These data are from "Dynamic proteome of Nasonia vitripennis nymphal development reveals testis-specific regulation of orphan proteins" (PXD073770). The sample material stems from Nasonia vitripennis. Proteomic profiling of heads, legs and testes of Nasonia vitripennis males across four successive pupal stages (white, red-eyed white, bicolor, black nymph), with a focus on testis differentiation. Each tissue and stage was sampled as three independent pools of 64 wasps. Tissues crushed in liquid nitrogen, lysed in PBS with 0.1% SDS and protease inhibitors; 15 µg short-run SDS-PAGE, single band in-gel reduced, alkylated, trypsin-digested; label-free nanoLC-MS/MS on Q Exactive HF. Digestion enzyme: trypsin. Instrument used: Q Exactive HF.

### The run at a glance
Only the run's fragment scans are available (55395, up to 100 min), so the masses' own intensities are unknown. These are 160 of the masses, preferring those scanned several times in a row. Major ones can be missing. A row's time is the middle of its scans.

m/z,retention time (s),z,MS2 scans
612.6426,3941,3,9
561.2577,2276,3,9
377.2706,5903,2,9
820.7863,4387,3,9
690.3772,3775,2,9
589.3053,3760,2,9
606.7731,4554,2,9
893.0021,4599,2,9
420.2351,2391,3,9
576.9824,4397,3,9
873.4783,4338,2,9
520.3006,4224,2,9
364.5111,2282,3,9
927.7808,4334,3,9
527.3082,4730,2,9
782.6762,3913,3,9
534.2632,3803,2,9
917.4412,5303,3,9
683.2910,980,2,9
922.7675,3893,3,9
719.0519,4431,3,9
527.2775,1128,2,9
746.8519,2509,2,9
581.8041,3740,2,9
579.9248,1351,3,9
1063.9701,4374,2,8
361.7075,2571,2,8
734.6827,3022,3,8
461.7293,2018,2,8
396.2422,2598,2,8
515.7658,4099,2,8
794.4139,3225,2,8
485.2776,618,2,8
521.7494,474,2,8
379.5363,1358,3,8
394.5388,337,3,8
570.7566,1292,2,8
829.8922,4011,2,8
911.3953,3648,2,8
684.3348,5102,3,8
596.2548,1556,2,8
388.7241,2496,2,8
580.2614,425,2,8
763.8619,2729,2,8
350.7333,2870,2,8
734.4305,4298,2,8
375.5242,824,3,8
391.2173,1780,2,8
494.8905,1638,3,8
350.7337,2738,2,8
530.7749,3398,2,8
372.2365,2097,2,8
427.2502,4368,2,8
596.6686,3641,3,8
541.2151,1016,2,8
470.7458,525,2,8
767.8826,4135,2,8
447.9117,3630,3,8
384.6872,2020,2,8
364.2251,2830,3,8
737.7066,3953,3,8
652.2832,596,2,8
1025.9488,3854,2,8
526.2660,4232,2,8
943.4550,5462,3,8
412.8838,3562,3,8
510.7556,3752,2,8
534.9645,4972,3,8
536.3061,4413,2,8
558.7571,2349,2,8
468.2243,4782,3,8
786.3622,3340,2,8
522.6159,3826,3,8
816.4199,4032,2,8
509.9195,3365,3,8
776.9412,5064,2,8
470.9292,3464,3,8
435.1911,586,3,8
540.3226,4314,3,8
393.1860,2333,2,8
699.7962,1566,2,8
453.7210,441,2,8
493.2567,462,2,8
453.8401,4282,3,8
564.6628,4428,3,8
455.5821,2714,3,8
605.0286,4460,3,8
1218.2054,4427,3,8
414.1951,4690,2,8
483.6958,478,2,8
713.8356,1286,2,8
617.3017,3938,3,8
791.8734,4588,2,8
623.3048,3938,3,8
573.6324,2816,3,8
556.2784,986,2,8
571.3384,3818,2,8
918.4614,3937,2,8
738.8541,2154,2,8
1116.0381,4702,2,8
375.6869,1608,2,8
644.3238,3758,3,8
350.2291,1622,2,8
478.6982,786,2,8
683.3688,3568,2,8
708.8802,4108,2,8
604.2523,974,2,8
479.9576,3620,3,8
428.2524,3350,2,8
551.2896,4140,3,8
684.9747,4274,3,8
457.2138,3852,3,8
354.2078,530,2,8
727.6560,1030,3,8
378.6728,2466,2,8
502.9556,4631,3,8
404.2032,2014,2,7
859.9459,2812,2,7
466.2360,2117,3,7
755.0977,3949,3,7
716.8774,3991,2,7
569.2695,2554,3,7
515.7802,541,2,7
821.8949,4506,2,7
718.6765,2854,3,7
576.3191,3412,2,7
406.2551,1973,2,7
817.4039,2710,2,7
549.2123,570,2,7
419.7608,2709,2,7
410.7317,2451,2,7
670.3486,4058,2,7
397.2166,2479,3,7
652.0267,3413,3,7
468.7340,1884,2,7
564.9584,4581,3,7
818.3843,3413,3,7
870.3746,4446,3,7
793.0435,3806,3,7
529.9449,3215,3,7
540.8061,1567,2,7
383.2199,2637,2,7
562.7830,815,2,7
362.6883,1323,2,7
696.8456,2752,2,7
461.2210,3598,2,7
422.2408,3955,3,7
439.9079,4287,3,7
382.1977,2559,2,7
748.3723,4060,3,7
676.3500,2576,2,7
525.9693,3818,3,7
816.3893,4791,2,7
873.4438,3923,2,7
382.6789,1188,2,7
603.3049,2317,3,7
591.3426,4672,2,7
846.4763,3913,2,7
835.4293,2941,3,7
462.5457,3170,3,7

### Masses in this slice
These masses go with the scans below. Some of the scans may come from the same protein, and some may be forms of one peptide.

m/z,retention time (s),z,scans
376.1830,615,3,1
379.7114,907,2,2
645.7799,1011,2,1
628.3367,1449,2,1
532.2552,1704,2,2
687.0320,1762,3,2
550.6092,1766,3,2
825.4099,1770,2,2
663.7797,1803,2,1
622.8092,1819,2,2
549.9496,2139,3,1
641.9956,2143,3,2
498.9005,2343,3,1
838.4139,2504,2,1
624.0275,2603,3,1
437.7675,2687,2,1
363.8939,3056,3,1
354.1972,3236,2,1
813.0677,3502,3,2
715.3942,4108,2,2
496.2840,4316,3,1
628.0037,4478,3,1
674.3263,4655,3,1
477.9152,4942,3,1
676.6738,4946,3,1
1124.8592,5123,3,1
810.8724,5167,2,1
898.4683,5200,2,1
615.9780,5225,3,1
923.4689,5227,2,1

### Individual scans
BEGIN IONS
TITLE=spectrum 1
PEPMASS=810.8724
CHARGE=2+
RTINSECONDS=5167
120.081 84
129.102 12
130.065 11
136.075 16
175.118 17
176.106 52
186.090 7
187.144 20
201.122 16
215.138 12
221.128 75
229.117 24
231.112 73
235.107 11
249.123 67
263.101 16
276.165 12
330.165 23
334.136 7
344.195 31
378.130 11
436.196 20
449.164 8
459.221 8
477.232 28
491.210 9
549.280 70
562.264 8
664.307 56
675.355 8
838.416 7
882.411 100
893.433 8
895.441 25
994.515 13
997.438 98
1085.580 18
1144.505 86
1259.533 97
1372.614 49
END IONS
Assignment: FTLDFDAFDLC[Carbamidomethyl]TR [99%]
Source protein: Ubiquitin carboxyl-terminal hydrolase (A0A7M7IR85)
Fragment annotation:
m/z 175.118: y1
m/z 276.165: y2
m/z 436.196: y3
m/z 549.280: y4
m/z 664.307: y5
m/z 882.411: y7
m/z 997.438: y8
m/z 1144.505: y9
m/z 1259.533: y10
m/z 1372.614: y11
m/z 249.123: b2
m/z 477.232: b4
m/z 231.112: b2-H2O
m/z 344.195: b3-H2O
m/z 459.221: b4-H2O
m/z 221.128: a2
m/z 187.144: int. TL-CO
m/z 201.122: int. LD-CO
m/z 215.138: int. TL
m/z 229.117: int. LD
m/z 235.107: int. DF-CO
m/z 263.101: int. DF
m/z 330.165: int. TLD
m/z 334.136: int. FDA
m/z 378.130: int. DFD
m/z 449.164: int. DFDA
m/z 491.210: int. LDFD
m/z 120.081: immonium F

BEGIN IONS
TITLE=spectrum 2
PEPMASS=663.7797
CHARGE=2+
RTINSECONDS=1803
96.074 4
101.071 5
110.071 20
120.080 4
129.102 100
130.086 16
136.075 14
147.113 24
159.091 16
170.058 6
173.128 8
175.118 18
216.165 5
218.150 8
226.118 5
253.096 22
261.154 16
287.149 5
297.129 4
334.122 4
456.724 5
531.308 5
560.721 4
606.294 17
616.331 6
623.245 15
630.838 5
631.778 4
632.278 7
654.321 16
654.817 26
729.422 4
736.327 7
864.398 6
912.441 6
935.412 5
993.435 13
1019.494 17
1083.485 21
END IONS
Assignment: WM[Oxidation]EQISC[Carbamidomethyl]DNK [99%]
Source protein: Uncharacterized protein (100115743, A0A7M7LIW5)
Fragment annotation:
m/z 147.113: y1
m/z 261.154: y2
m/z 623.245: y5
m/z 736.327: y6
m/z 864.398: y7
m/z 993.435: y8
m/z 334.122: b2
m/z 129.102: y1-H2O
m/z 130.086: y1-NH3
m/z 631.778: parent-CH4SO^2
m/z 101.071: immonium Q
m/z 159.091: immonium W

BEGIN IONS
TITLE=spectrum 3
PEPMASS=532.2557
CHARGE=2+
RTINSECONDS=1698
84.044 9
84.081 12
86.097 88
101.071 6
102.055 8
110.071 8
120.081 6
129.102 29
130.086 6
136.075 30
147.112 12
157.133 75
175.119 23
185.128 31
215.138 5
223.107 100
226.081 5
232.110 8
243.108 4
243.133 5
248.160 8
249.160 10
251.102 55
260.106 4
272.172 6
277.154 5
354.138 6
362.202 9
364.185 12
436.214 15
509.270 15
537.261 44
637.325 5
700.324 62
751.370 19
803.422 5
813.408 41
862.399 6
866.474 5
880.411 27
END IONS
Assignment: SYLYTSSSR [99%]
Source protein: Uncharacterized protein (100115743, A0A7M7LIW5)
Fragment annotation:
m/z 175.119: y1
m/z 436.214: y4
m/z 537.261: y5
m/z 700.324: y6
m/z 813.408: y7
m/z 251.102: b2
m/z 364.185: b3
m/z 223.107: a2
m/z 249.160: int. YL-CO
m/z 277.154: int. YL
m/z 86.097: immonium L/I
m/z 136.075: immonium Y
Likely interfering peptide: ALENQFNTK/2 at m/z 532.77, with y1 147.112, b2 185.128, y2 248.160, y3 362.202, y4 509.270, y5 637.325, y6 751.370, y7 880.411

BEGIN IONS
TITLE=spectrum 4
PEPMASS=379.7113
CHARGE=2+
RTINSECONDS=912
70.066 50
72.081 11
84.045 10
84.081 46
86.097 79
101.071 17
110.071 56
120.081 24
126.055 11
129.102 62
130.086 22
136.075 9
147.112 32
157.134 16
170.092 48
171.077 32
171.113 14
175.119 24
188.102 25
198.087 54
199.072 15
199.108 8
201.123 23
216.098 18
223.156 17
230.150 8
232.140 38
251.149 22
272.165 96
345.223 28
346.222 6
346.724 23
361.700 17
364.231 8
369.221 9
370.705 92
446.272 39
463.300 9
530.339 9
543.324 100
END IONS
Assignment: QSPTLGR [99%]
Source protein: Ubiquitin carboxyl-terminal hydrolase (A0A7M7IR85)
Fragment annotation:
m/z 175.119: y1
m/z 232.140: y2
m/z 345.223: y3
m/z 446.272: y4
m/z 543.324: y5
m/z 272.165: y5^2
m/z 216.098: b2
m/z 198.087: b2-H2O
m/z 199.072: b2-NH3
m/z 101.071: a1
m/z 188.102: a2
m/z 370.705: parent-H2O^2
m/z 171.113: int. LG
m/z 199.108: int. PT
m/z 70.066: immonium P
m/z 84.045: immonium Q-NH3
m/z 86.097: immonium L/I

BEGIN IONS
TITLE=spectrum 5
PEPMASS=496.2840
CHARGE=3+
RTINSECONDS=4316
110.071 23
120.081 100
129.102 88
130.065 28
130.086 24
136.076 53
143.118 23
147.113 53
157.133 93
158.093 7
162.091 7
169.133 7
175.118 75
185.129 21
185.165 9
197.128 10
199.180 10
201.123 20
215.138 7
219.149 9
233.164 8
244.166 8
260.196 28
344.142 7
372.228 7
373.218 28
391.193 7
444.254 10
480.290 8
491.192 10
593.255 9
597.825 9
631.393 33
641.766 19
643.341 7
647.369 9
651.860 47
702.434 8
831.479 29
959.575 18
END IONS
Assignment: ALDDIKESILELK [99%]
Source protein: Probable oligoribonuclease (103317892, A0A7M7HCF2)
Fragment annotation:
m/z 147.113: y1
m/z 260.196: y2
m/z 702.434: y6
m/z 831.479: y7
m/z 959.575: y8
m/z 480.290: y8^2
m/z 651.860: y11^2
m/z 185.129: b2
m/z 129.102: y1-H2O
m/z 130.086: y1-NH3
m/z 643.341: y11-NH3^2
m/z 157.133: a2
m/z 344.142: int. LDD

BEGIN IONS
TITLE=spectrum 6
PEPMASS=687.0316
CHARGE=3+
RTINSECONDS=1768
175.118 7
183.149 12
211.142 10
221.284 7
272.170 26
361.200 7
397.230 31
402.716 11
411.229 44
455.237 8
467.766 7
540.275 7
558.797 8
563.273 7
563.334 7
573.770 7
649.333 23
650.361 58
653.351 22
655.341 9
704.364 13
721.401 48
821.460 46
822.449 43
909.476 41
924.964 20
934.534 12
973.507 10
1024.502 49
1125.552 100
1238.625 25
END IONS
Assignment: LPAKENPAITDSTASYKPR [99%]
Source protein: Ubiquitin carboxyl-terminal hydrolase (A0A7M7IR85)
Fragment annotation:
m/z 175.118: y1
m/z 272.170: y2
m/z 563.334: y4
m/z 650.361: y5
m/z 721.401: y6
m/z 361.200: y6^2
m/z 822.449: y7
m/z 909.476: y8
m/z 455.237: y8^2
m/z 1024.502: y9
m/z 1125.552: y10
m/z 563.273: y10^2
m/z 1238.625: y11
m/z 655.341: y12^2
m/z 924.964: y17^2
m/z 973.507: y18^2
m/z 649.333: y18^3
m/z 211.142: b2
m/z 653.351: b6
m/z 821.460: b8
m/z 411.229: b8^2
m/z 934.534: b9
m/z 467.766: b9^2
m/z 704.364: y6-NH3
m/z 402.716: b8-NH3^2
m/z 183.149: a2
m/z 540.275: int. PAKEN

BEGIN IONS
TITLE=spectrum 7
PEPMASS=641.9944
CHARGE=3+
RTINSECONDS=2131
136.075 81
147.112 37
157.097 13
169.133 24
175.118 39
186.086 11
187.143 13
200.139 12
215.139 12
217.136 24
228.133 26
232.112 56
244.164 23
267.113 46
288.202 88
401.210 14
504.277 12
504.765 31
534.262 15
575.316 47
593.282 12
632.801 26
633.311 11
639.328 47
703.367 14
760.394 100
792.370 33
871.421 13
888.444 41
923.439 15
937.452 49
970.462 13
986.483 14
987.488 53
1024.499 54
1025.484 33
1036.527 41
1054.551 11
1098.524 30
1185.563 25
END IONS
Assignment: IM[Oxidation]IHQPSGGVQGQATDIR [99%]
Source protein: ATP-dependent Clp protease proteolytic subunit (100114615, A0A7M7M2C0)
Fragment annotation:
m/z 175.118: y1
m/z 288.202: y2
m/z 504.277: y4
m/z 575.316: y5
m/z 703.367: y6
m/z 760.394: y7
m/z 888.444: y8
m/z 639.328: b5
m/z 937.452: b9
m/z 1036.527: b10
m/z 871.421: y8-NH3

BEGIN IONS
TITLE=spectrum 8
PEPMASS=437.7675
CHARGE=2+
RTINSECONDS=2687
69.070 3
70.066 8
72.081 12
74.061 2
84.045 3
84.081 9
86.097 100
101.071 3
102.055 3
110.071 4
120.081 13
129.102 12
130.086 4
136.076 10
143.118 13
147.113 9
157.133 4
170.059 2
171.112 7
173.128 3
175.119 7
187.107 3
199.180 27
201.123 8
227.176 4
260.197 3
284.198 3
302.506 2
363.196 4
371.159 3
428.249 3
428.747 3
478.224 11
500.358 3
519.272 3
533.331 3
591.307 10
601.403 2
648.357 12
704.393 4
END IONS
Assignment: IIDVSSIK [99%]
Source protein: Probable oligoribonuclease (103317892, A0A7M7HCF2)
Fragment annotation:
m/z 147.113: y1
m/z 260.197: y2
m/z 533.331: y5
m/z 648.357: y6
m/z 227.176: b2
m/z 129.102: y1-H2O
m/z 130.086: y1-NH3
m/z 199.180: a2
m/z 173.128: int. SI-CO
m/z 187.107: int. VS
m/z 201.123: int. SI
m/z 72.081: immonium V
m/z 84.081: immonium K-NH3
m/z 86.097: immonium L/I
Likely interfering peptide: GLLIDTSR/2 at m/z 437.75, with b2 171.112, y1 175.119, b3 284.198, y3 363.196, y4 478.224, y5 591.307, y6 704.393

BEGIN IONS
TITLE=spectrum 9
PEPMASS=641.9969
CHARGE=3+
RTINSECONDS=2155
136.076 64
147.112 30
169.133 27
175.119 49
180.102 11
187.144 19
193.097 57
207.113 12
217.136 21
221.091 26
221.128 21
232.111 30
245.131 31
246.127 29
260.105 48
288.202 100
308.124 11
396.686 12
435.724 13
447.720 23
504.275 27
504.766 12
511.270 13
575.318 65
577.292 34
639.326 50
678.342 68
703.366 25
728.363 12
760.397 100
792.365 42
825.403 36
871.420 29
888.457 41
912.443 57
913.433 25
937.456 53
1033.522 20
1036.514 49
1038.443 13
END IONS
Same precursor as scan 7 and at about the same time. Recurring here: scan 7's b10, y1, y2, y4, y5, y6, y7 and y8.
Assignment: IM[Oxidation]IHQPSGGVQGQATDIR [98%]
Source protein: ATP-dependent Clp protease proteolytic subunit (100114615, A0A7M7M2C0)
Fragment annotation:
m/z 175.119: y1
m/z 288.202: y2
m/z 504.275: y4
m/z 575.318: y5
m/z 703.366: y6
m/z 760.397: y7
m/z 888.457: y8
m/z 511.270: b4
m/z 639.326: b5
m/z 937.456: b9
m/z 1036.514: b10
m/z 871.420: y8-NH3
m/z 435.724: y8-H2O^2

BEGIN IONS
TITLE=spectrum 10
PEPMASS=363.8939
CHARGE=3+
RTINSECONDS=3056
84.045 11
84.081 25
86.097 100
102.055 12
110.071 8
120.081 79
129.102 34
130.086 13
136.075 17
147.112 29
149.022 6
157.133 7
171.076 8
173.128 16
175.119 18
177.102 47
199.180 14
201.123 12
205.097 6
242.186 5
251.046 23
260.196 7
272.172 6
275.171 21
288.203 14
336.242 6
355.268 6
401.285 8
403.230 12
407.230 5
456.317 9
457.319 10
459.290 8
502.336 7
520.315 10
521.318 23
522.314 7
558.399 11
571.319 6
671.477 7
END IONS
Assignment: KLLFEAIGAK [99%]
Source protein: Neurochondrin-like protein (103316962, A0A7M7M241)
Fragment annotation:
m/z 147.112: y1
m/z 275.171: y3
m/z 459.290: y5
m/z 242.186: b2
m/z 355.268: b3
m/z 502.336: b4
m/z 129.102: y1-H2O
m/z 130.086: y1-NH3
m/z 201.123: y2-NH3
m/z 84.045: immonium E-H2O
m/z 84.081: immonium K-NH3
m/z 86.097: immonium L/I
m/z 102.055: immonium E
m/z 120.081: immonium F

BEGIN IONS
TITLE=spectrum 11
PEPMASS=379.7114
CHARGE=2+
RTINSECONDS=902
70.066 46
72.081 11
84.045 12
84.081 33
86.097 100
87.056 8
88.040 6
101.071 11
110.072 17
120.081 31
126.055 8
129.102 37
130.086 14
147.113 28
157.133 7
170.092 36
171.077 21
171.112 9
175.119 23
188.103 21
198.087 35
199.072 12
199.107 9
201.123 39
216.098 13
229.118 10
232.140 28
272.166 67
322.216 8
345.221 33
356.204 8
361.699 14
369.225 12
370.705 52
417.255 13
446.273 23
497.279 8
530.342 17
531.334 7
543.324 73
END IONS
Same precursor as scan 4 and at about the same time. Shared peaks include scan 4's b2, y1, y2, y3, y4, y5 and y5^2.
Assignment: QSPTLGR [99%]
Source protein: Ubiquitin carboxyl-terminal hydrolase (A0A7M7IR85)
Fragment annotation:
m/z 175.119: y1
m/z 232.140: y2
m/z 345.221: y3
m/z 446.273: y4
m/z 543.324: y5
m/z 272.166: y5^2
m/z 216.098: b2
m/z 198.087: b2-H2O
m/z 199.072: b2-NH3
m/z 101.071: a1
m/z 188.103: a2
m/z 370.705: parent-H2O^2
m/z 171.112: int. LG
m/z 199.107: int. PT
m/z 70.066: immonium P
m/z 84.045: immonium Q-NH3
m/z 86.097: immonium L/I

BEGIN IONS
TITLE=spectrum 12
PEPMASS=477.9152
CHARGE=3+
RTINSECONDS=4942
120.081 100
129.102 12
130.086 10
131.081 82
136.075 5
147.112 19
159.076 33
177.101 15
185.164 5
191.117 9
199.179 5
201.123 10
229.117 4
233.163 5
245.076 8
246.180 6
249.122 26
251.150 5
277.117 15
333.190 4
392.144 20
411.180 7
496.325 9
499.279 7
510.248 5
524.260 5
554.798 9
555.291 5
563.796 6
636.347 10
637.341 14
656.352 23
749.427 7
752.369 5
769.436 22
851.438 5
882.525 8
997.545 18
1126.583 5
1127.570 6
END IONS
Assignment: SAFEDLLC[Carbamidomethyl]HLVK [99%]
Source protein: Neurochondrin-like protein (103316962, A0A7M7M241)
Fragment annotation:
m/z 147.112: y1
m/z 246.180: y2
m/z 496.325: y4
m/z 656.352: y5
m/z 769.436: y6
m/z 882.525: y7
m/z 997.545: y8
m/z 499.279: y8^2
m/z 1126.583: y9
m/z 563.796: y9^2
m/z 159.076: b2
m/z 129.102: y1-H2O
m/z 130.086: y1-NH3
m/z 554.798: y9-H2O^2
m/z 555.291: y9-NH3^2
m/z 131.081: a2
m/z 201.123: int. DL-CO
m/z 229.117: int. DL
m/z 245.076: int. ED
m/z 249.122: int. FE-CO
m/z 251.150: int. HL
m/z 277.117: int. FE
m/z 392.144: int. FED
m/z 411.180: int. LC[Carbamidomethyl]H
m/z 510.248: int. C[Carbamidomethyl]HLV
m/z 524.260: int. LLC[Carbamidomethyl]H
m/z 120.081: immonium F

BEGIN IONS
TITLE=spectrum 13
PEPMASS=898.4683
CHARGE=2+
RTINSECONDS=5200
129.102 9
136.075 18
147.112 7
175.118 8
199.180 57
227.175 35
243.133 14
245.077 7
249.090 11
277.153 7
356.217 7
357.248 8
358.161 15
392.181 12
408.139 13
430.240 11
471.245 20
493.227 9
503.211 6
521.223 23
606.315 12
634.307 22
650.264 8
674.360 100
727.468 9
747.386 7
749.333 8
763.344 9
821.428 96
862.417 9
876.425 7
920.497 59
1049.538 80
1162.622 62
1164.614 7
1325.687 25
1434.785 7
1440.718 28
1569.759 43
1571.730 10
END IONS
Assignment: IIEDYLEVFPFGPTR [99%]
Source protein: Uncharacterized protein (100115743, A0A7M7LIW5)
Fragment annotation:
m/z 175.118: y1
m/z 430.240: y4
m/z 674.360: y6
m/z 821.428: y7
m/z 920.497: y8
m/z 1049.538: y9
m/z 1162.622: y10
m/z 1325.687: y11
m/z 1440.718: y12
m/z 1569.759: y13
m/z 227.175: b2
m/z 356.217: b3
m/z 471.245: b4
m/z 634.307: b5
m/z 747.386: b6
m/z 876.425: b7
m/z 199.180: a2
m/z 606.315: a5
m/z 243.133: int. IE
m/z 245.077: int. ED
m/z 277.153: int. YL
m/z 358.161: int. IED
m/z 392.181: int. DYL
m/z 408.139: int. EDY
m/z 521.223: int. IEDY
m/z 136.075: immonium Y

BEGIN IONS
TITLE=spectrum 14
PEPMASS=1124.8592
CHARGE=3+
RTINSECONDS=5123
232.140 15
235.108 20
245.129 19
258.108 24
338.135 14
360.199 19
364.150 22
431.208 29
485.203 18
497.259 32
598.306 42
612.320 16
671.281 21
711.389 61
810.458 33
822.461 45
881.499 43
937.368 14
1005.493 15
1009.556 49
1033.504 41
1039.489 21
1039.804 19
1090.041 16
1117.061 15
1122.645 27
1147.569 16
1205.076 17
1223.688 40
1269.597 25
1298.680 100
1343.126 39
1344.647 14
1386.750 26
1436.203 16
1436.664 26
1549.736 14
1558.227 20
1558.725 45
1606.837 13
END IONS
Assignment: QEPFWFEDDLGSNNSGYYTLQAVLTHQGR [99%]
Source protein: Ubiquitin carboxyl-terminal hydrolase (A0A7M7IR85)
Fragment annotation:
m/z 232.140: y2
m/z 360.199: y3
m/z 497.259: y4
m/z 598.306: y5
m/z 711.389: y6
m/z 810.458: y7
m/z 881.499: y8
m/z 1009.556: y9
m/z 1122.645: y10
m/z 1223.688: y11
m/z 1386.750: y12
m/z 1606.837: y14
m/z 1033.504: y19^2
m/z 1090.041: y20^2
m/z 1147.569: y21^2
m/z 1205.076: y22^2
m/z 1269.597: y23^2
m/z 1343.126: y24^2
m/z 1558.227: y27^2
m/z 258.108: b2
m/z 338.135: b3-NH3
m/z 485.203: b4-NH3
m/z 671.281: b5-NH3
m/z 245.129: int. PF
m/z 431.208: int. PFW
m/z 1558.725: y27^2+i

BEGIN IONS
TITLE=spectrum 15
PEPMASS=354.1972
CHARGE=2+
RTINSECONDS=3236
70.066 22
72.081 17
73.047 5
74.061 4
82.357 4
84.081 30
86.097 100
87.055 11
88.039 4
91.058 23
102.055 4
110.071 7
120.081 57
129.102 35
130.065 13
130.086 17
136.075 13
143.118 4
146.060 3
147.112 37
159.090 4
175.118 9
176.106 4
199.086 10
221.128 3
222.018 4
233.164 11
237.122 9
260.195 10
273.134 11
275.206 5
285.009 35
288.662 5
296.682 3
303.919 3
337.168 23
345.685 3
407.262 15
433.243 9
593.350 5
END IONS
Assignment: none found

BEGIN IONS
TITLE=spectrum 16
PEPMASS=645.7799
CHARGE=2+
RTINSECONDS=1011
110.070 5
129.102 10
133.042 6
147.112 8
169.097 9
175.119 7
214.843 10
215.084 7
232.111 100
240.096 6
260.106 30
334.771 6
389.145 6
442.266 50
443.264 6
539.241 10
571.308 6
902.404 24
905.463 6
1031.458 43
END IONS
Assignment: C[Carbamidomethyl]VESEDEPPTK [99%]
Source protein: Ubiquitin carboxyl-terminal hydrolase (A0A7M7IR85)
Fragment annotation:
m/z 147.112: y1
m/z 442.266: y4
m/z 571.308: y5
m/z 902.404: y8
m/z 1031.458: y9
m/z 260.106: b2
m/z 389.145: b3
m/z 129.102: y1-H2O
m/z 133.042: a1
m/z 232.111: a2

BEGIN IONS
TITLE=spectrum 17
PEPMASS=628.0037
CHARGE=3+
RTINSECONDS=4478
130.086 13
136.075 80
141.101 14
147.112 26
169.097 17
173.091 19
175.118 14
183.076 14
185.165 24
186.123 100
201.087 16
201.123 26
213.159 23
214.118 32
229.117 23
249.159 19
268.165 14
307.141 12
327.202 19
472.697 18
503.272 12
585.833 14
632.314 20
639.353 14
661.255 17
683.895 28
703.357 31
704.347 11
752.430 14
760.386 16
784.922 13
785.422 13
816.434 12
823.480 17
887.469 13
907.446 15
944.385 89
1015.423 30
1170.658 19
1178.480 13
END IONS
Assignment: EAIDSPVSFLALHNQIK [90%]
Source protein: DNA helicase (A0A7M7GE33)
Fragment annotation:
m/z 147.112: y1
m/z 639.353: y5
m/z 752.430: y6
m/z 823.480: y7
m/z 1170.658: y10
m/z 585.833: y10^2
m/z 683.895: y12^2
m/z 784.922: y14^2
m/z 201.087: b2
m/z 130.086: y1-NH3
m/z 183.076: b2-H2O
m/z 173.091: a2
m/z 785.422: y14^2+i
Likely interfering peptide: NVLVEFYAPWC[Carbamidomethyl]GHC[Carbamidomethyl]K/3 at m/z 627.29, with b2 214.118, y2 307.141, b3 327.202, y5 661.255, y7 944.385, y8 1015.423, y9 1178.480

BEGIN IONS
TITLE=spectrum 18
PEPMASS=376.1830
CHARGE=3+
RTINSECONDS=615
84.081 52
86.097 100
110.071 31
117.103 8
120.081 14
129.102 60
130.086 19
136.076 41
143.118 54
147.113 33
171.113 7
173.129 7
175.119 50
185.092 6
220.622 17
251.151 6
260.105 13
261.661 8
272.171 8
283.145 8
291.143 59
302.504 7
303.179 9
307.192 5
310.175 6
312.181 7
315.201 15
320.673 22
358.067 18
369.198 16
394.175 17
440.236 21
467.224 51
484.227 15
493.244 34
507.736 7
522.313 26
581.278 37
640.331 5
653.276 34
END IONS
Assignment: not identified

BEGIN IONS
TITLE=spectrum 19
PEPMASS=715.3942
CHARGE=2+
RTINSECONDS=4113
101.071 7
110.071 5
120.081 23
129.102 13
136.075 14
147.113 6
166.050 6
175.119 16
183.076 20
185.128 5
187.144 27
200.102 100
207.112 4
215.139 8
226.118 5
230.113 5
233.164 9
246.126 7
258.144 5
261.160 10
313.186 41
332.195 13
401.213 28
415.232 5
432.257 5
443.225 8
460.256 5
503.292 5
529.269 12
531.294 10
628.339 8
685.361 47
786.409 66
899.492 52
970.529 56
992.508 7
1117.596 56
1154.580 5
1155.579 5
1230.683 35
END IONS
Assignment: AQLFALTGVQPER [99%]
Source protein: Ubiquitin carboxyl-terminal hydrolase (A0A7M7IR85)
Fragment annotation:
m/z 175.119: y1
m/z 401.213: y3
m/z 529.269: y4
m/z 628.339: y5
m/z 685.361: y6
m/z 786.409: y7
m/z 899.492: y8
m/z 970.529: y9
m/z 1117.596: y10
m/z 1230.683: y11
m/z 200.102: b2
m/z 313.186: b3
m/z 460.256: b4
m/z 531.294: b5
m/z 183.076: b2-NH3
m/z 443.225: b4-NH3
m/z 432.257: a4
m/z 185.128: int. AL
m/z 187.144: int. LT-CO
m/z 215.139: int. LT
m/z 226.118: int. QP
m/z 233.164: int. LF-CO
m/z 258.144: int. TGV
m/z 261.160: int. LF
m/z 332.195: int. LFA
m/z 101.071: immonium Q
m/z 120.081: immonium F

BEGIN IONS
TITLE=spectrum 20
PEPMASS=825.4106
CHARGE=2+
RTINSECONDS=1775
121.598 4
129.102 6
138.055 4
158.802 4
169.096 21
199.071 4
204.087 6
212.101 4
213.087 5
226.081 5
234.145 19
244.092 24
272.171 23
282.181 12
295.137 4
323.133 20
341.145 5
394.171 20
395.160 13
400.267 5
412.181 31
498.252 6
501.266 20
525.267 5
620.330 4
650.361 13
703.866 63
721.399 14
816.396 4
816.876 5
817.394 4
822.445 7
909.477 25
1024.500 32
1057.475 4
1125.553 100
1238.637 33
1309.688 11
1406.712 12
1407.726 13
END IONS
Compared with scan 6, the neutral mass is about 409.27 Da lighter. Shared peaks include that scan's y2, y5, y6, y7, y8, y9, y10 and y11. Moved by the same mass: scan 6's b6 to 244.092 (b2 here), b9 to 525.267 (b5 here).
Assignment: ENPAITDSTASYKPR [99%]
Source protein: Ubiquitin carboxyl-terminal hydrolase (A0A7M7IR85)
Fragment annotation:
m/z 272.171: y2
m/z 400.267: y3
m/z 650.361: y5
m/z 721.399: y6
m/z 822.445: y7
m/z 909.477: y8
m/z 1024.500: y9
m/z 1125.553: y10
m/z 1238.637: y11
m/z 1406.712: y13
m/z 703.866: y13^2
m/z 244.092: b2
m/z 341.145: b3
m/z 412.181: b4
m/z 525.267: b5
m/z 226.081: b2-H2O
m/z 323.133: b3-H2O
m/z 394.171: b4-H2O
m/z 395.160: b4-NH3
m/z 816.396: parent-H2O^2
m/z 169.096: int. PA
m/z 212.101: int. NP
m/z 282.181: int. PAI
m/z 498.252: int. PAITD
m/z 1407.726: y13+i

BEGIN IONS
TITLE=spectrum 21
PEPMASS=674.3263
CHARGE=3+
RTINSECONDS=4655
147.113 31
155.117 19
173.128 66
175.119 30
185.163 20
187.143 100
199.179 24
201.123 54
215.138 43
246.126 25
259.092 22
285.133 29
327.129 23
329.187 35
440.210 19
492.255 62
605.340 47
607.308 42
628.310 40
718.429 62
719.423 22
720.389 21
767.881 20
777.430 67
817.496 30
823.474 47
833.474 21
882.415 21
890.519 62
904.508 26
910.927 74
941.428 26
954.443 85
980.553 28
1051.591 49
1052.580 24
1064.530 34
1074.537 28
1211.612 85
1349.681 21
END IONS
Assignment: LSGGGDWHC[Carbamidomethyl]AYVLLYGPR [99%]
Source protein: Ubiquitin carboxyl-terminal hydrolase (A0A7M7IR85)
Fragment annotation:
m/z 175.119: y1
m/z 492.255: y4
m/z 605.340: y5
m/z 718.429: y6
m/z 817.496: y7
m/z 980.553: y8
m/z 1051.591: y9
m/z 1211.612: y10
m/z 767.881: y12^2
m/z 882.415: y15^2
m/z 910.927: y16^2
m/z 954.443: y17^2
m/z 201.123: b2
m/z 173.128: a2

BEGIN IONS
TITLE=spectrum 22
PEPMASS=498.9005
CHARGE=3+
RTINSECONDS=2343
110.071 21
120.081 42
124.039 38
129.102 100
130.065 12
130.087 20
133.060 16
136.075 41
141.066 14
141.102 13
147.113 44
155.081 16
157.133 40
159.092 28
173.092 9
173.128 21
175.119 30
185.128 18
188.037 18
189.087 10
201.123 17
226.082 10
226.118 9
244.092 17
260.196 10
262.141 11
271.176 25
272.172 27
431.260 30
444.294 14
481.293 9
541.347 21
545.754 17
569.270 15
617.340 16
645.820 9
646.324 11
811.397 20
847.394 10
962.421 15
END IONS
Assignment: GM[Oxidation]SLKDDDWGNIK [99%]
Source protein: Ubiquitin carboxyl-terminal hydrolase (A0A7M7IR85)
Fragment annotation:
m/z 147.113: y1
m/z 260.196: y2
m/z 431.260: y4
m/z 617.340: y5
m/z 847.394: y7
m/z 962.421: y8
m/z 645.820: y11^2
m/z 129.102: y1-H2O
m/z 130.087: y1-NH3
m/z 141.066: b2-CH4SO
m/z 159.092: immonium W
m/z 646.324: y11^2+i

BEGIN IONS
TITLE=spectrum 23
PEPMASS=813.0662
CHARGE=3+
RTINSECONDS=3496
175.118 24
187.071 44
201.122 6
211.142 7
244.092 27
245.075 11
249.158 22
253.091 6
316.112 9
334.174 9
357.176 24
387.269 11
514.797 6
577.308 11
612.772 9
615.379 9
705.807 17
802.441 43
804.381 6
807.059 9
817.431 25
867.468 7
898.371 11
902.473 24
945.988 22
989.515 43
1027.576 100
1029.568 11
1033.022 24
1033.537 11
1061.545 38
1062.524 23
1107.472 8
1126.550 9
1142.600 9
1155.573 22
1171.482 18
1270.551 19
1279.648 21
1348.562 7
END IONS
Assignment: ADEGSSSAEPVKHDPLSDIDVLR [99%]
Source protein: Neurochondrin-like protein (103316962, A0A7M7M241)
Fragment annotation:
m/z 175.118: y1
m/z 387.269: y3
m/z 615.379: y5
m/z 817.431: y7
m/z 1027.576: y9
m/z 1142.600: y10
m/z 1279.648: y11
m/z 802.441: y14^2
m/z 902.473: y16^2
m/z 945.988: y17^2
m/z 989.515: y18^2
m/z 1033.022: y19^2
m/z 1061.545: y20^2
m/z 187.071: b2
m/z 316.112: b3
m/z 705.807: b14^2
m/z 807.059: parent-H2O^3
m/z 201.122: int. LS
m/z 211.142: int. PL
m/z 245.075: int. DE
m/z 253.091: int. HD
m/z 577.308: int. PVKHD

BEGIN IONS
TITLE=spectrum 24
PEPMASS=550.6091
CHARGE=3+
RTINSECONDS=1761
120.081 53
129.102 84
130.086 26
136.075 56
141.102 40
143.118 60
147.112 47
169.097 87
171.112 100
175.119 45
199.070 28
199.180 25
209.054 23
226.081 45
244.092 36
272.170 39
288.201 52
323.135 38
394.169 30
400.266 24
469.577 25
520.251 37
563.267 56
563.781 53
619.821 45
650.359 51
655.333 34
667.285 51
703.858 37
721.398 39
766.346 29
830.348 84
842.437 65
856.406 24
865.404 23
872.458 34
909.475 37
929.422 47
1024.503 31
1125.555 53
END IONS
Same neutral mass as scan 20, at another charge and at about the same time. Shared peaks include scan 20's y2, y3, y5, y6, y8, y9, y10 and y13^2.
Assignment: ENPAITDSTASYKPR [99%]
Source protein: Ubiquitin carboxyl-terminal hydrolase (A0A7M7IR85)
Fragment annotation:
m/z 175.119: y1
m/z 272.170: y2
m/z 400.266: y3
m/z 650.359: y5
m/z 721.398: y6
m/z 909.475: y8
m/z 1024.503: y9
m/z 1125.555: y10
m/z 619.821: y11^2
m/z 655.333: y12^2
m/z 703.858: y13^2
m/z 469.577: y13^3
m/z 244.092: b2
m/z 929.422: b9
m/z 226.081: b2-H2O
m/z 323.135: b3-H2O
m/z 394.169: b4-H2O
m/z 136.075: immonium Y

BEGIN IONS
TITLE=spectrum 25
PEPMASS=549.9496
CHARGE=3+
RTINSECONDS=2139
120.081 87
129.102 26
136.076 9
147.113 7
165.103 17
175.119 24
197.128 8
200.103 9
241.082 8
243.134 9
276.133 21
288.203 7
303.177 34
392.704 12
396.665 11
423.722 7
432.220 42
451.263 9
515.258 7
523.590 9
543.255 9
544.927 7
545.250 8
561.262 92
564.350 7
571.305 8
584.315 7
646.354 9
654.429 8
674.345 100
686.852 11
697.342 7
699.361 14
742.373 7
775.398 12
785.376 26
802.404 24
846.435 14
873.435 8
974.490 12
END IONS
Assignment: FQKLEEAQLEEQR [99%]
Source protein: Ubiquitin carboxyl-terminal hydrolase (A0A7M7IR85)
Fragment annotation:
m/z 175.119: y1
m/z 303.177: y2
m/z 432.220: y3
m/z 561.262: y4
m/z 674.345: y5
m/z 802.404: y6
m/z 873.435: y7
m/z 686.852: y11^2
m/z 276.133: b2
m/z 646.354: b5
m/z 775.398: b6
m/z 846.435: b7
m/z 423.722: b7^2
m/z 974.490: b8
m/z 543.255: y4-H2O
m/z 785.376: y6-NH3
m/z 392.704: y6-H2O^2
m/z 742.373: y12-NH3^2
m/z 200.103: int. AQ
m/z 243.134: int. LE
m/z 120.081: immonium F

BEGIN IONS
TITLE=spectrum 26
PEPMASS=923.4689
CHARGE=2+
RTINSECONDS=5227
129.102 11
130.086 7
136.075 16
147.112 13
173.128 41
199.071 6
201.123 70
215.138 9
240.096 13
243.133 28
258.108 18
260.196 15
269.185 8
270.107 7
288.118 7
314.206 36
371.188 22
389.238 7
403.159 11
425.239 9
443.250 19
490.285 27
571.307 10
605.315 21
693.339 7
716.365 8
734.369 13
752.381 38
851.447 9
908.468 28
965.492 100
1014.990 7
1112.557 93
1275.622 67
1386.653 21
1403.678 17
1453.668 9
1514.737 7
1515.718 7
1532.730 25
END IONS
Assignment: SLIEQYFGGVFDTELK [99%]
Source protein: Ubiquitin carboxyl-terminal hydrolase (A0A7M7IR85)
Fragment annotation:
m/z 147.112: y1
m/z 260.196: y2
m/z 389.238: y3
m/z 490.285: y4
m/z 605.315: y5
m/z 752.381: y6
m/z 851.447: y7
m/z 908.468: y8
m/z 965.492: y9
m/z 1112.557: y10
m/z 1275.622: y11
m/z 1403.678: y12
m/z 1532.730: y13
m/z 201.123: b2
m/z 314.206: b3
m/z 443.250: b4
m/z 571.307: b5
m/z 734.369: b6
m/z 129.102: y1-H2O
m/z 130.086: y1-NH3
m/z 1386.653: y12-NH3
m/z 693.339: y12-H2O^2
m/z 425.239: b4-H2O
m/z 716.365: b6-H2O
m/z 173.128: a2
m/z 215.138: int. IE-CO
m/z 240.096: int. EQ-H2O
m/z 243.133: int. IE
m/z 258.108: int. EQ
m/z 371.188: int. IEQ
m/z 136.075: immonium Y

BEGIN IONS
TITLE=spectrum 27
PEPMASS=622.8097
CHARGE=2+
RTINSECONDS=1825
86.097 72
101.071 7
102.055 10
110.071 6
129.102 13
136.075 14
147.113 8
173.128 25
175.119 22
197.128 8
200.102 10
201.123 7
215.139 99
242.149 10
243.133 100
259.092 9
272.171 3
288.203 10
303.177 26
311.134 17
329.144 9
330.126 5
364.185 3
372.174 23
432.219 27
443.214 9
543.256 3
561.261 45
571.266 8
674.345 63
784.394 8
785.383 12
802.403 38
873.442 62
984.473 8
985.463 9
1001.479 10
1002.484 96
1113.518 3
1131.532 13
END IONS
Compared with scan 25, the neutral mass is about 403.22 Da lighter. Shared peaks include that scan's y1, y2, y3, y4, y5, y6 and y7. Moved by the same mass: scan 25's b5 to 243.133 (b2 here), b6 to 372.174 (b3 here), b7 to 443.214 (b4 here), b8 to 571.266 (b5 here).
Assignment: LEEAQLEEQR [99%]
Source protein: Ubiquitin carboxyl-terminal hydrolase (A0A7M7IR85)
Fragment annotation:
m/z 175.119: y1
m/z 303.177: y2
m/z 432.219: y3
m/z 561.261: y4
m/z 674.345: y5
m/z 802.403: y6
m/z 873.442: y7
m/z 1002.484: y8
m/z 1131.532: y9
m/z 243.133: b2
m/z 372.174: b3
m/z 443.214: b4
m/z 571.266: b5
m/z 543.256: y4-H2O
m/z 784.394: y6-H2O
m/z 785.383: y6-NH3
m/z 984.473: y8-H2O
m/z 985.463: y8-NH3
m/z 1113.518: y9-H2O
m/z 215.139: a2
m/z 200.102: int. AQ
m/z 242.149: int. QL
m/z 259.092: int. EE
m/z 311.134: int. EAQ-H2O
m/z 329.144: int. EAQ
m/z 330.126: int. EEA
m/z 86.097: immonium L/I
m/z 101.071: immonium Q
m/z 102.055: immonium E

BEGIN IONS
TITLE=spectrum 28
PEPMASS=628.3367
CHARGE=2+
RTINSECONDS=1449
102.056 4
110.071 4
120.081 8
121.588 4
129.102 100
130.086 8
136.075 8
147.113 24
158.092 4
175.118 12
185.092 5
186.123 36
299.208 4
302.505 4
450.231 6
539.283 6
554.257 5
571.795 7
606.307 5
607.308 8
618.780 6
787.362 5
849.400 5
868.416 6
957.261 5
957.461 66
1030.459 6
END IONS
Assignment: no confident match

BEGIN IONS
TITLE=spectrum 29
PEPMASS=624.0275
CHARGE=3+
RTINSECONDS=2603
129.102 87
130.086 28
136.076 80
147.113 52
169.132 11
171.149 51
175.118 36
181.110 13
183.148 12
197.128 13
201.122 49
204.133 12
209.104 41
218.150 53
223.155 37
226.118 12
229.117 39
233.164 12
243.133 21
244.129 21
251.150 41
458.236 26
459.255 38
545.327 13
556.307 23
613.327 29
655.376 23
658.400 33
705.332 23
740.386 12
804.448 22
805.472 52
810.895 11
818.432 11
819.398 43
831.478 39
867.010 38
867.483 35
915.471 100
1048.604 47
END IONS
Assignment: HAIQRPLSLIQGPPGTGK [90%]
Source protein: DNA helicase (A0A7M7GE33)
Fragment annotation:
m/z 147.113: y1
m/z 204.133: y2
m/z 459.255: y5
m/z 556.307: y6
m/z 613.327: y7
m/z 831.478: y16^2
m/z 867.010: y17^2
m/z 209.104: b2
m/z 129.102: y1-H2O
m/z 130.086: y1-NH3
m/z 181.110: a2

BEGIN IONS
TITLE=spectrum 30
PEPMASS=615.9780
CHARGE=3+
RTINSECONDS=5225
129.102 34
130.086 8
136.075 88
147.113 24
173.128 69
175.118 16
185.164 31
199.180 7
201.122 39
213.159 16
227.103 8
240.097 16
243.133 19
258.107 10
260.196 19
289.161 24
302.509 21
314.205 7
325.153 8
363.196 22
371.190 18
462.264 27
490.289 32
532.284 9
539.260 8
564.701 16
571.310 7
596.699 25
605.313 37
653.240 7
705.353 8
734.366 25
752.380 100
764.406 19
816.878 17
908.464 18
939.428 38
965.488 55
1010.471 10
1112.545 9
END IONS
Same neutral mass as scan 26, in a different charge state and at about the same time. Shared peaks include that scan's y1, y2, y4, y5, y6, y8, y9 and y10.
Assignment: SLIEQYFGGVFDTELK [99%]
Source protein: Ubiquitin carboxyl-terminal hydrolase (A0A7M7IR85)
Fragment annotation:
m/z 147.113: y1
m/z 260.196: y2
m/z 490.289: y4
m/z 605.313: y5
m/z 752.380: y6
m/z 908.464: y8
m/z 965.488: y9
m/z 1112.545: y10
m/z 201.122: b2
m/z 314.205: b3
m/z 571.310: b5
m/z 734.366: b6
m/z 129.102: y1-H2O
m/z 130.086: y1-NH3
m/z 173.128: a2
m/z 240.097: int. EQ-H2O
m/z 243.133: int. IE
m/z 258.107: int. EQ
m/z 371.190: int. IEQ
m/z 136.075: immonium Y

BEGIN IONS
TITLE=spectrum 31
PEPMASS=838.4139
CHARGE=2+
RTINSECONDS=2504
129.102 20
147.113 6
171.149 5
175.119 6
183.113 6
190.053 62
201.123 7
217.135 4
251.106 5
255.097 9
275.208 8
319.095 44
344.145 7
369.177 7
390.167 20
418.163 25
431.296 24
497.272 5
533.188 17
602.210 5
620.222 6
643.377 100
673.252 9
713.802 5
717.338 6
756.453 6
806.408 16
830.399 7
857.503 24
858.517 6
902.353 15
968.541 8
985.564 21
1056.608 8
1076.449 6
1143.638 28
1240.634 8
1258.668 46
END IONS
Assignment: [Acetyl]-M[Oxidation]EVDSAQTIPDGVKK [99%]
Source protein: Neurochondrin-like protein (103316962, A0A7M7M241)
Fragment annotation:
m/z 147.113: y1
m/z 275.208: y2
m/z 431.296: y4
m/z 643.377: y6
m/z 756.453: y7
m/z 857.503: y8
m/z 985.564: y9
m/z 1056.608: y10
m/z 1143.638: y11
m/z 1258.668: y12
m/z 190.053: b1
m/z 319.095: b2
m/z 418.163: b3
m/z 533.188: b4
m/z 620.222: b5
m/z 129.102: y1-H2O
m/z 968.541: y9-NH3
m/z 1240.634: y12-H2O
m/z 255.097: b2-CH4SO
m/z 602.210: b5-H2O
m/z 673.252: b6-H2O
m/z 902.353: b8-H2O
m/z 390.167: a3
m/z 344.145: int. EVD
m/z 369.177: int. PDGV
m/z 497.272: int. PDGVK

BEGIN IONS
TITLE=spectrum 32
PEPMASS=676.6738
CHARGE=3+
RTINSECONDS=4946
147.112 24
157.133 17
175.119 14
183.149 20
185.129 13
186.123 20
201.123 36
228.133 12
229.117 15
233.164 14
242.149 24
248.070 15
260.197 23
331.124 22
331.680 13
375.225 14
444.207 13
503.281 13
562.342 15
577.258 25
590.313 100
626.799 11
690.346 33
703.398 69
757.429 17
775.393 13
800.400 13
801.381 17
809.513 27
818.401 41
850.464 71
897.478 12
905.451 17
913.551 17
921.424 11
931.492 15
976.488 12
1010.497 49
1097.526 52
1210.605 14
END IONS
Assignment: GKEDFLQLSC[Carbamidomethyl]FISQDLK [99%]
Source protein: Ubiquitin carboxyl-terminal hydrolase (A0A7M7IR85)
Fragment annotation:
m/z 147.112: y1
m/z 260.197: y2
m/z 375.225: y3
m/z 503.281: y4
m/z 590.313: y5
m/z 703.398: y6
m/z 850.464: y7
m/z 1010.497: y8
m/z 1097.526: y9
m/z 1210.605: y10
m/z 186.123: b2
m/z 577.258: b5
m/z 690.346: b6
m/z 818.401: b7
m/z 931.492: b8
m/z 800.400: b7-H2O
m/z 801.381: b7-NH3
m/z 201.123: int. LS
m/z 229.117: int. DL
m/z 242.149: int. LQ
m/z 248.070: int. SC[Carbamidomethyl]
m/z 331.124: int. SQD
m/z 444.207: int. ISQD

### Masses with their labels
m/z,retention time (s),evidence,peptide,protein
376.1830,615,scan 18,not assigned,-
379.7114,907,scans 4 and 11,QSPTLGR,Ubiquitin carboxyl-terminal hydrolase (A0A7M7IR85)
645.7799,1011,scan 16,C[Carbamidomethyl]VESEDEPPTK,Ubiquitin carboxyl-terminal hydrolase (A0A7M7IR85)
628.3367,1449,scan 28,not assigned,-
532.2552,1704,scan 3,SYLYTSSSR,Uncharacterized protein (A0A7M7LIW5)
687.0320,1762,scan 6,LPAKENPAITDSTASYKPR,Ubiquitin carboxyl-terminal hydrolase (A0A7M7IR85)
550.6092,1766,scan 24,ENPAITDSTASYKPR,Ubiquitin carboxyl-terminal hydrolase (A0A7M7IR85)
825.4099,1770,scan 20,ENPAITDSTASYKPR,Ubiquitin carboxyl-terminal hydrolase (A0A7M7IR85)
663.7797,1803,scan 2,WM[Oxidation]EQISC[Carbamidomethyl]DNK,Uncharacterized protein (A0A7M7LIW5)
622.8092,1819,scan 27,LEEAQLEEQR,Ubiquitin carboxyl-terminal hydrolase (A0A7M7IR85)
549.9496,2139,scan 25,FQKLEEAQLEEQR,Ubiquitin carboxyl-terminal hydrolase (A0A7M7IR85)
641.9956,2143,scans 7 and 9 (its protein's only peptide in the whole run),IM[Oxidation]IHQPSGGVQGQATDIR,ATP-dependent Clp protease proteolytic subunit (A0A7M7M2C0) (rests on one peptide)
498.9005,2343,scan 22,GM[Oxidation]SLKDDDWGNIK,Ubiquitin carboxyl-terminal hydrolase (A0A7M7IR85)
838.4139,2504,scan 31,[Acetyl]-M[Oxidation]EVDSAQTIPDGVKK,Neurochondrin-like protein (A0A7M7M241)
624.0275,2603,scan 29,HAIQRPLSLIQGPPGTGK,DNA helicase (A0A7M7GE33)
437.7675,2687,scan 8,IIDVSSIK,Probable oligoribonuclease (A0A7M7HCF2)
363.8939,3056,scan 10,KLLFEAIGAK,Neurochondrin-like protein (A0A7M7M241)
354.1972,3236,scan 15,not assigned,-
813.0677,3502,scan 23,ADEGSSSAEPVKHDPLSDIDVLR,Neurochondrin-like protein (A0A7M7M241)
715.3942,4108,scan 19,AQLFALTGVQPER,Ubiquitin carboxyl-terminal hydrolase (A0A7M7IR85)
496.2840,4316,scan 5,ALDDIKESILELK,Probable oligoribonuclease (A0A7M7HCF2)
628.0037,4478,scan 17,EAIDSPVSFLALHNQIK,DNA helicase (A0A7M7GE33)
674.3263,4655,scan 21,LSGGGDWHC[Carbamidomethyl]AYVLLYGPR,Ubiquitin carboxyl-terminal hydrolase (A0A7M7IR85)
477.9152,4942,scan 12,SAFEDLLC[Carbamidomethyl]HLVK,Neurochondrin-like protein (A0A7M7M241)
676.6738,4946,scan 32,GKEDFLQLSC[Carbamidomethyl]FISQDLK,Ubiquitin carboxyl-terminal hydrolase (A0A7M7IR85)
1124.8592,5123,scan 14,QEPFWFEDDLGSNNSGYYTLQAVLTHQGR,Ubiquitin carboxyl-terminal hydrolase (A0A7M7IR85)
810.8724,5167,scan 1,FTLDFDAFDLC[Carbamidomethyl]TR,Ubiquitin carboxyl-terminal hydrolase (A0A7M7IR85)
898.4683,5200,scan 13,IIEDYLEVFPFGPTR,Uncharacterized protein (A0A7M7LIW5)
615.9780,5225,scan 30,SLIEQYFGGVFDTELK,Ubiquitin carboxyl-terminal hydrolase (A0A7M7IR85)
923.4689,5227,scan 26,SLIEQYFGGVFDTELK,Ubiquitin carboxyl-terminal hydrolase (A0A7M7IR85)

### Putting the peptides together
- Scans 1, 4, 6, 11, 14, 16, 19, 20, 21, 22, 24, 25, 26, 27, 30 and 32: 13 peptides of Ubiquitin carboxyl-terminal hydrolase (A0A7M7IR85). These scans cover residues 31-43, 50-62, 218-280, 297-303, 345-357, 370-382, 400-428 and 465-482 of its 511 residues.
- Scans 2, 3 and 13: 3 peptides of Uncharacterized protein (100115743, A0A7M7LIW5). These scans cover residues 94-108, 218-226 and 350-359 of its 413 residues.
- Scans 5 and 8: 2 peptides of Probable oligoribonuclease (103317892, A0A7M7HCF2). These scans cover residues 169-176 and 199-211 of its 224 residues.
- Scans 10, 12, 23 and 31: 4 peptides of Neurochondrin-like protein (103316962, A0A7M7M241). These scans cover residues 1-15, 51-60, 441-463 and 704-715 of its 748 residues.
- Scans 17 and 29: 2 peptides of DNA helicase (A0A7M7GE33). These scans cover residues 466-483 and 535-551 of its 1127 residues.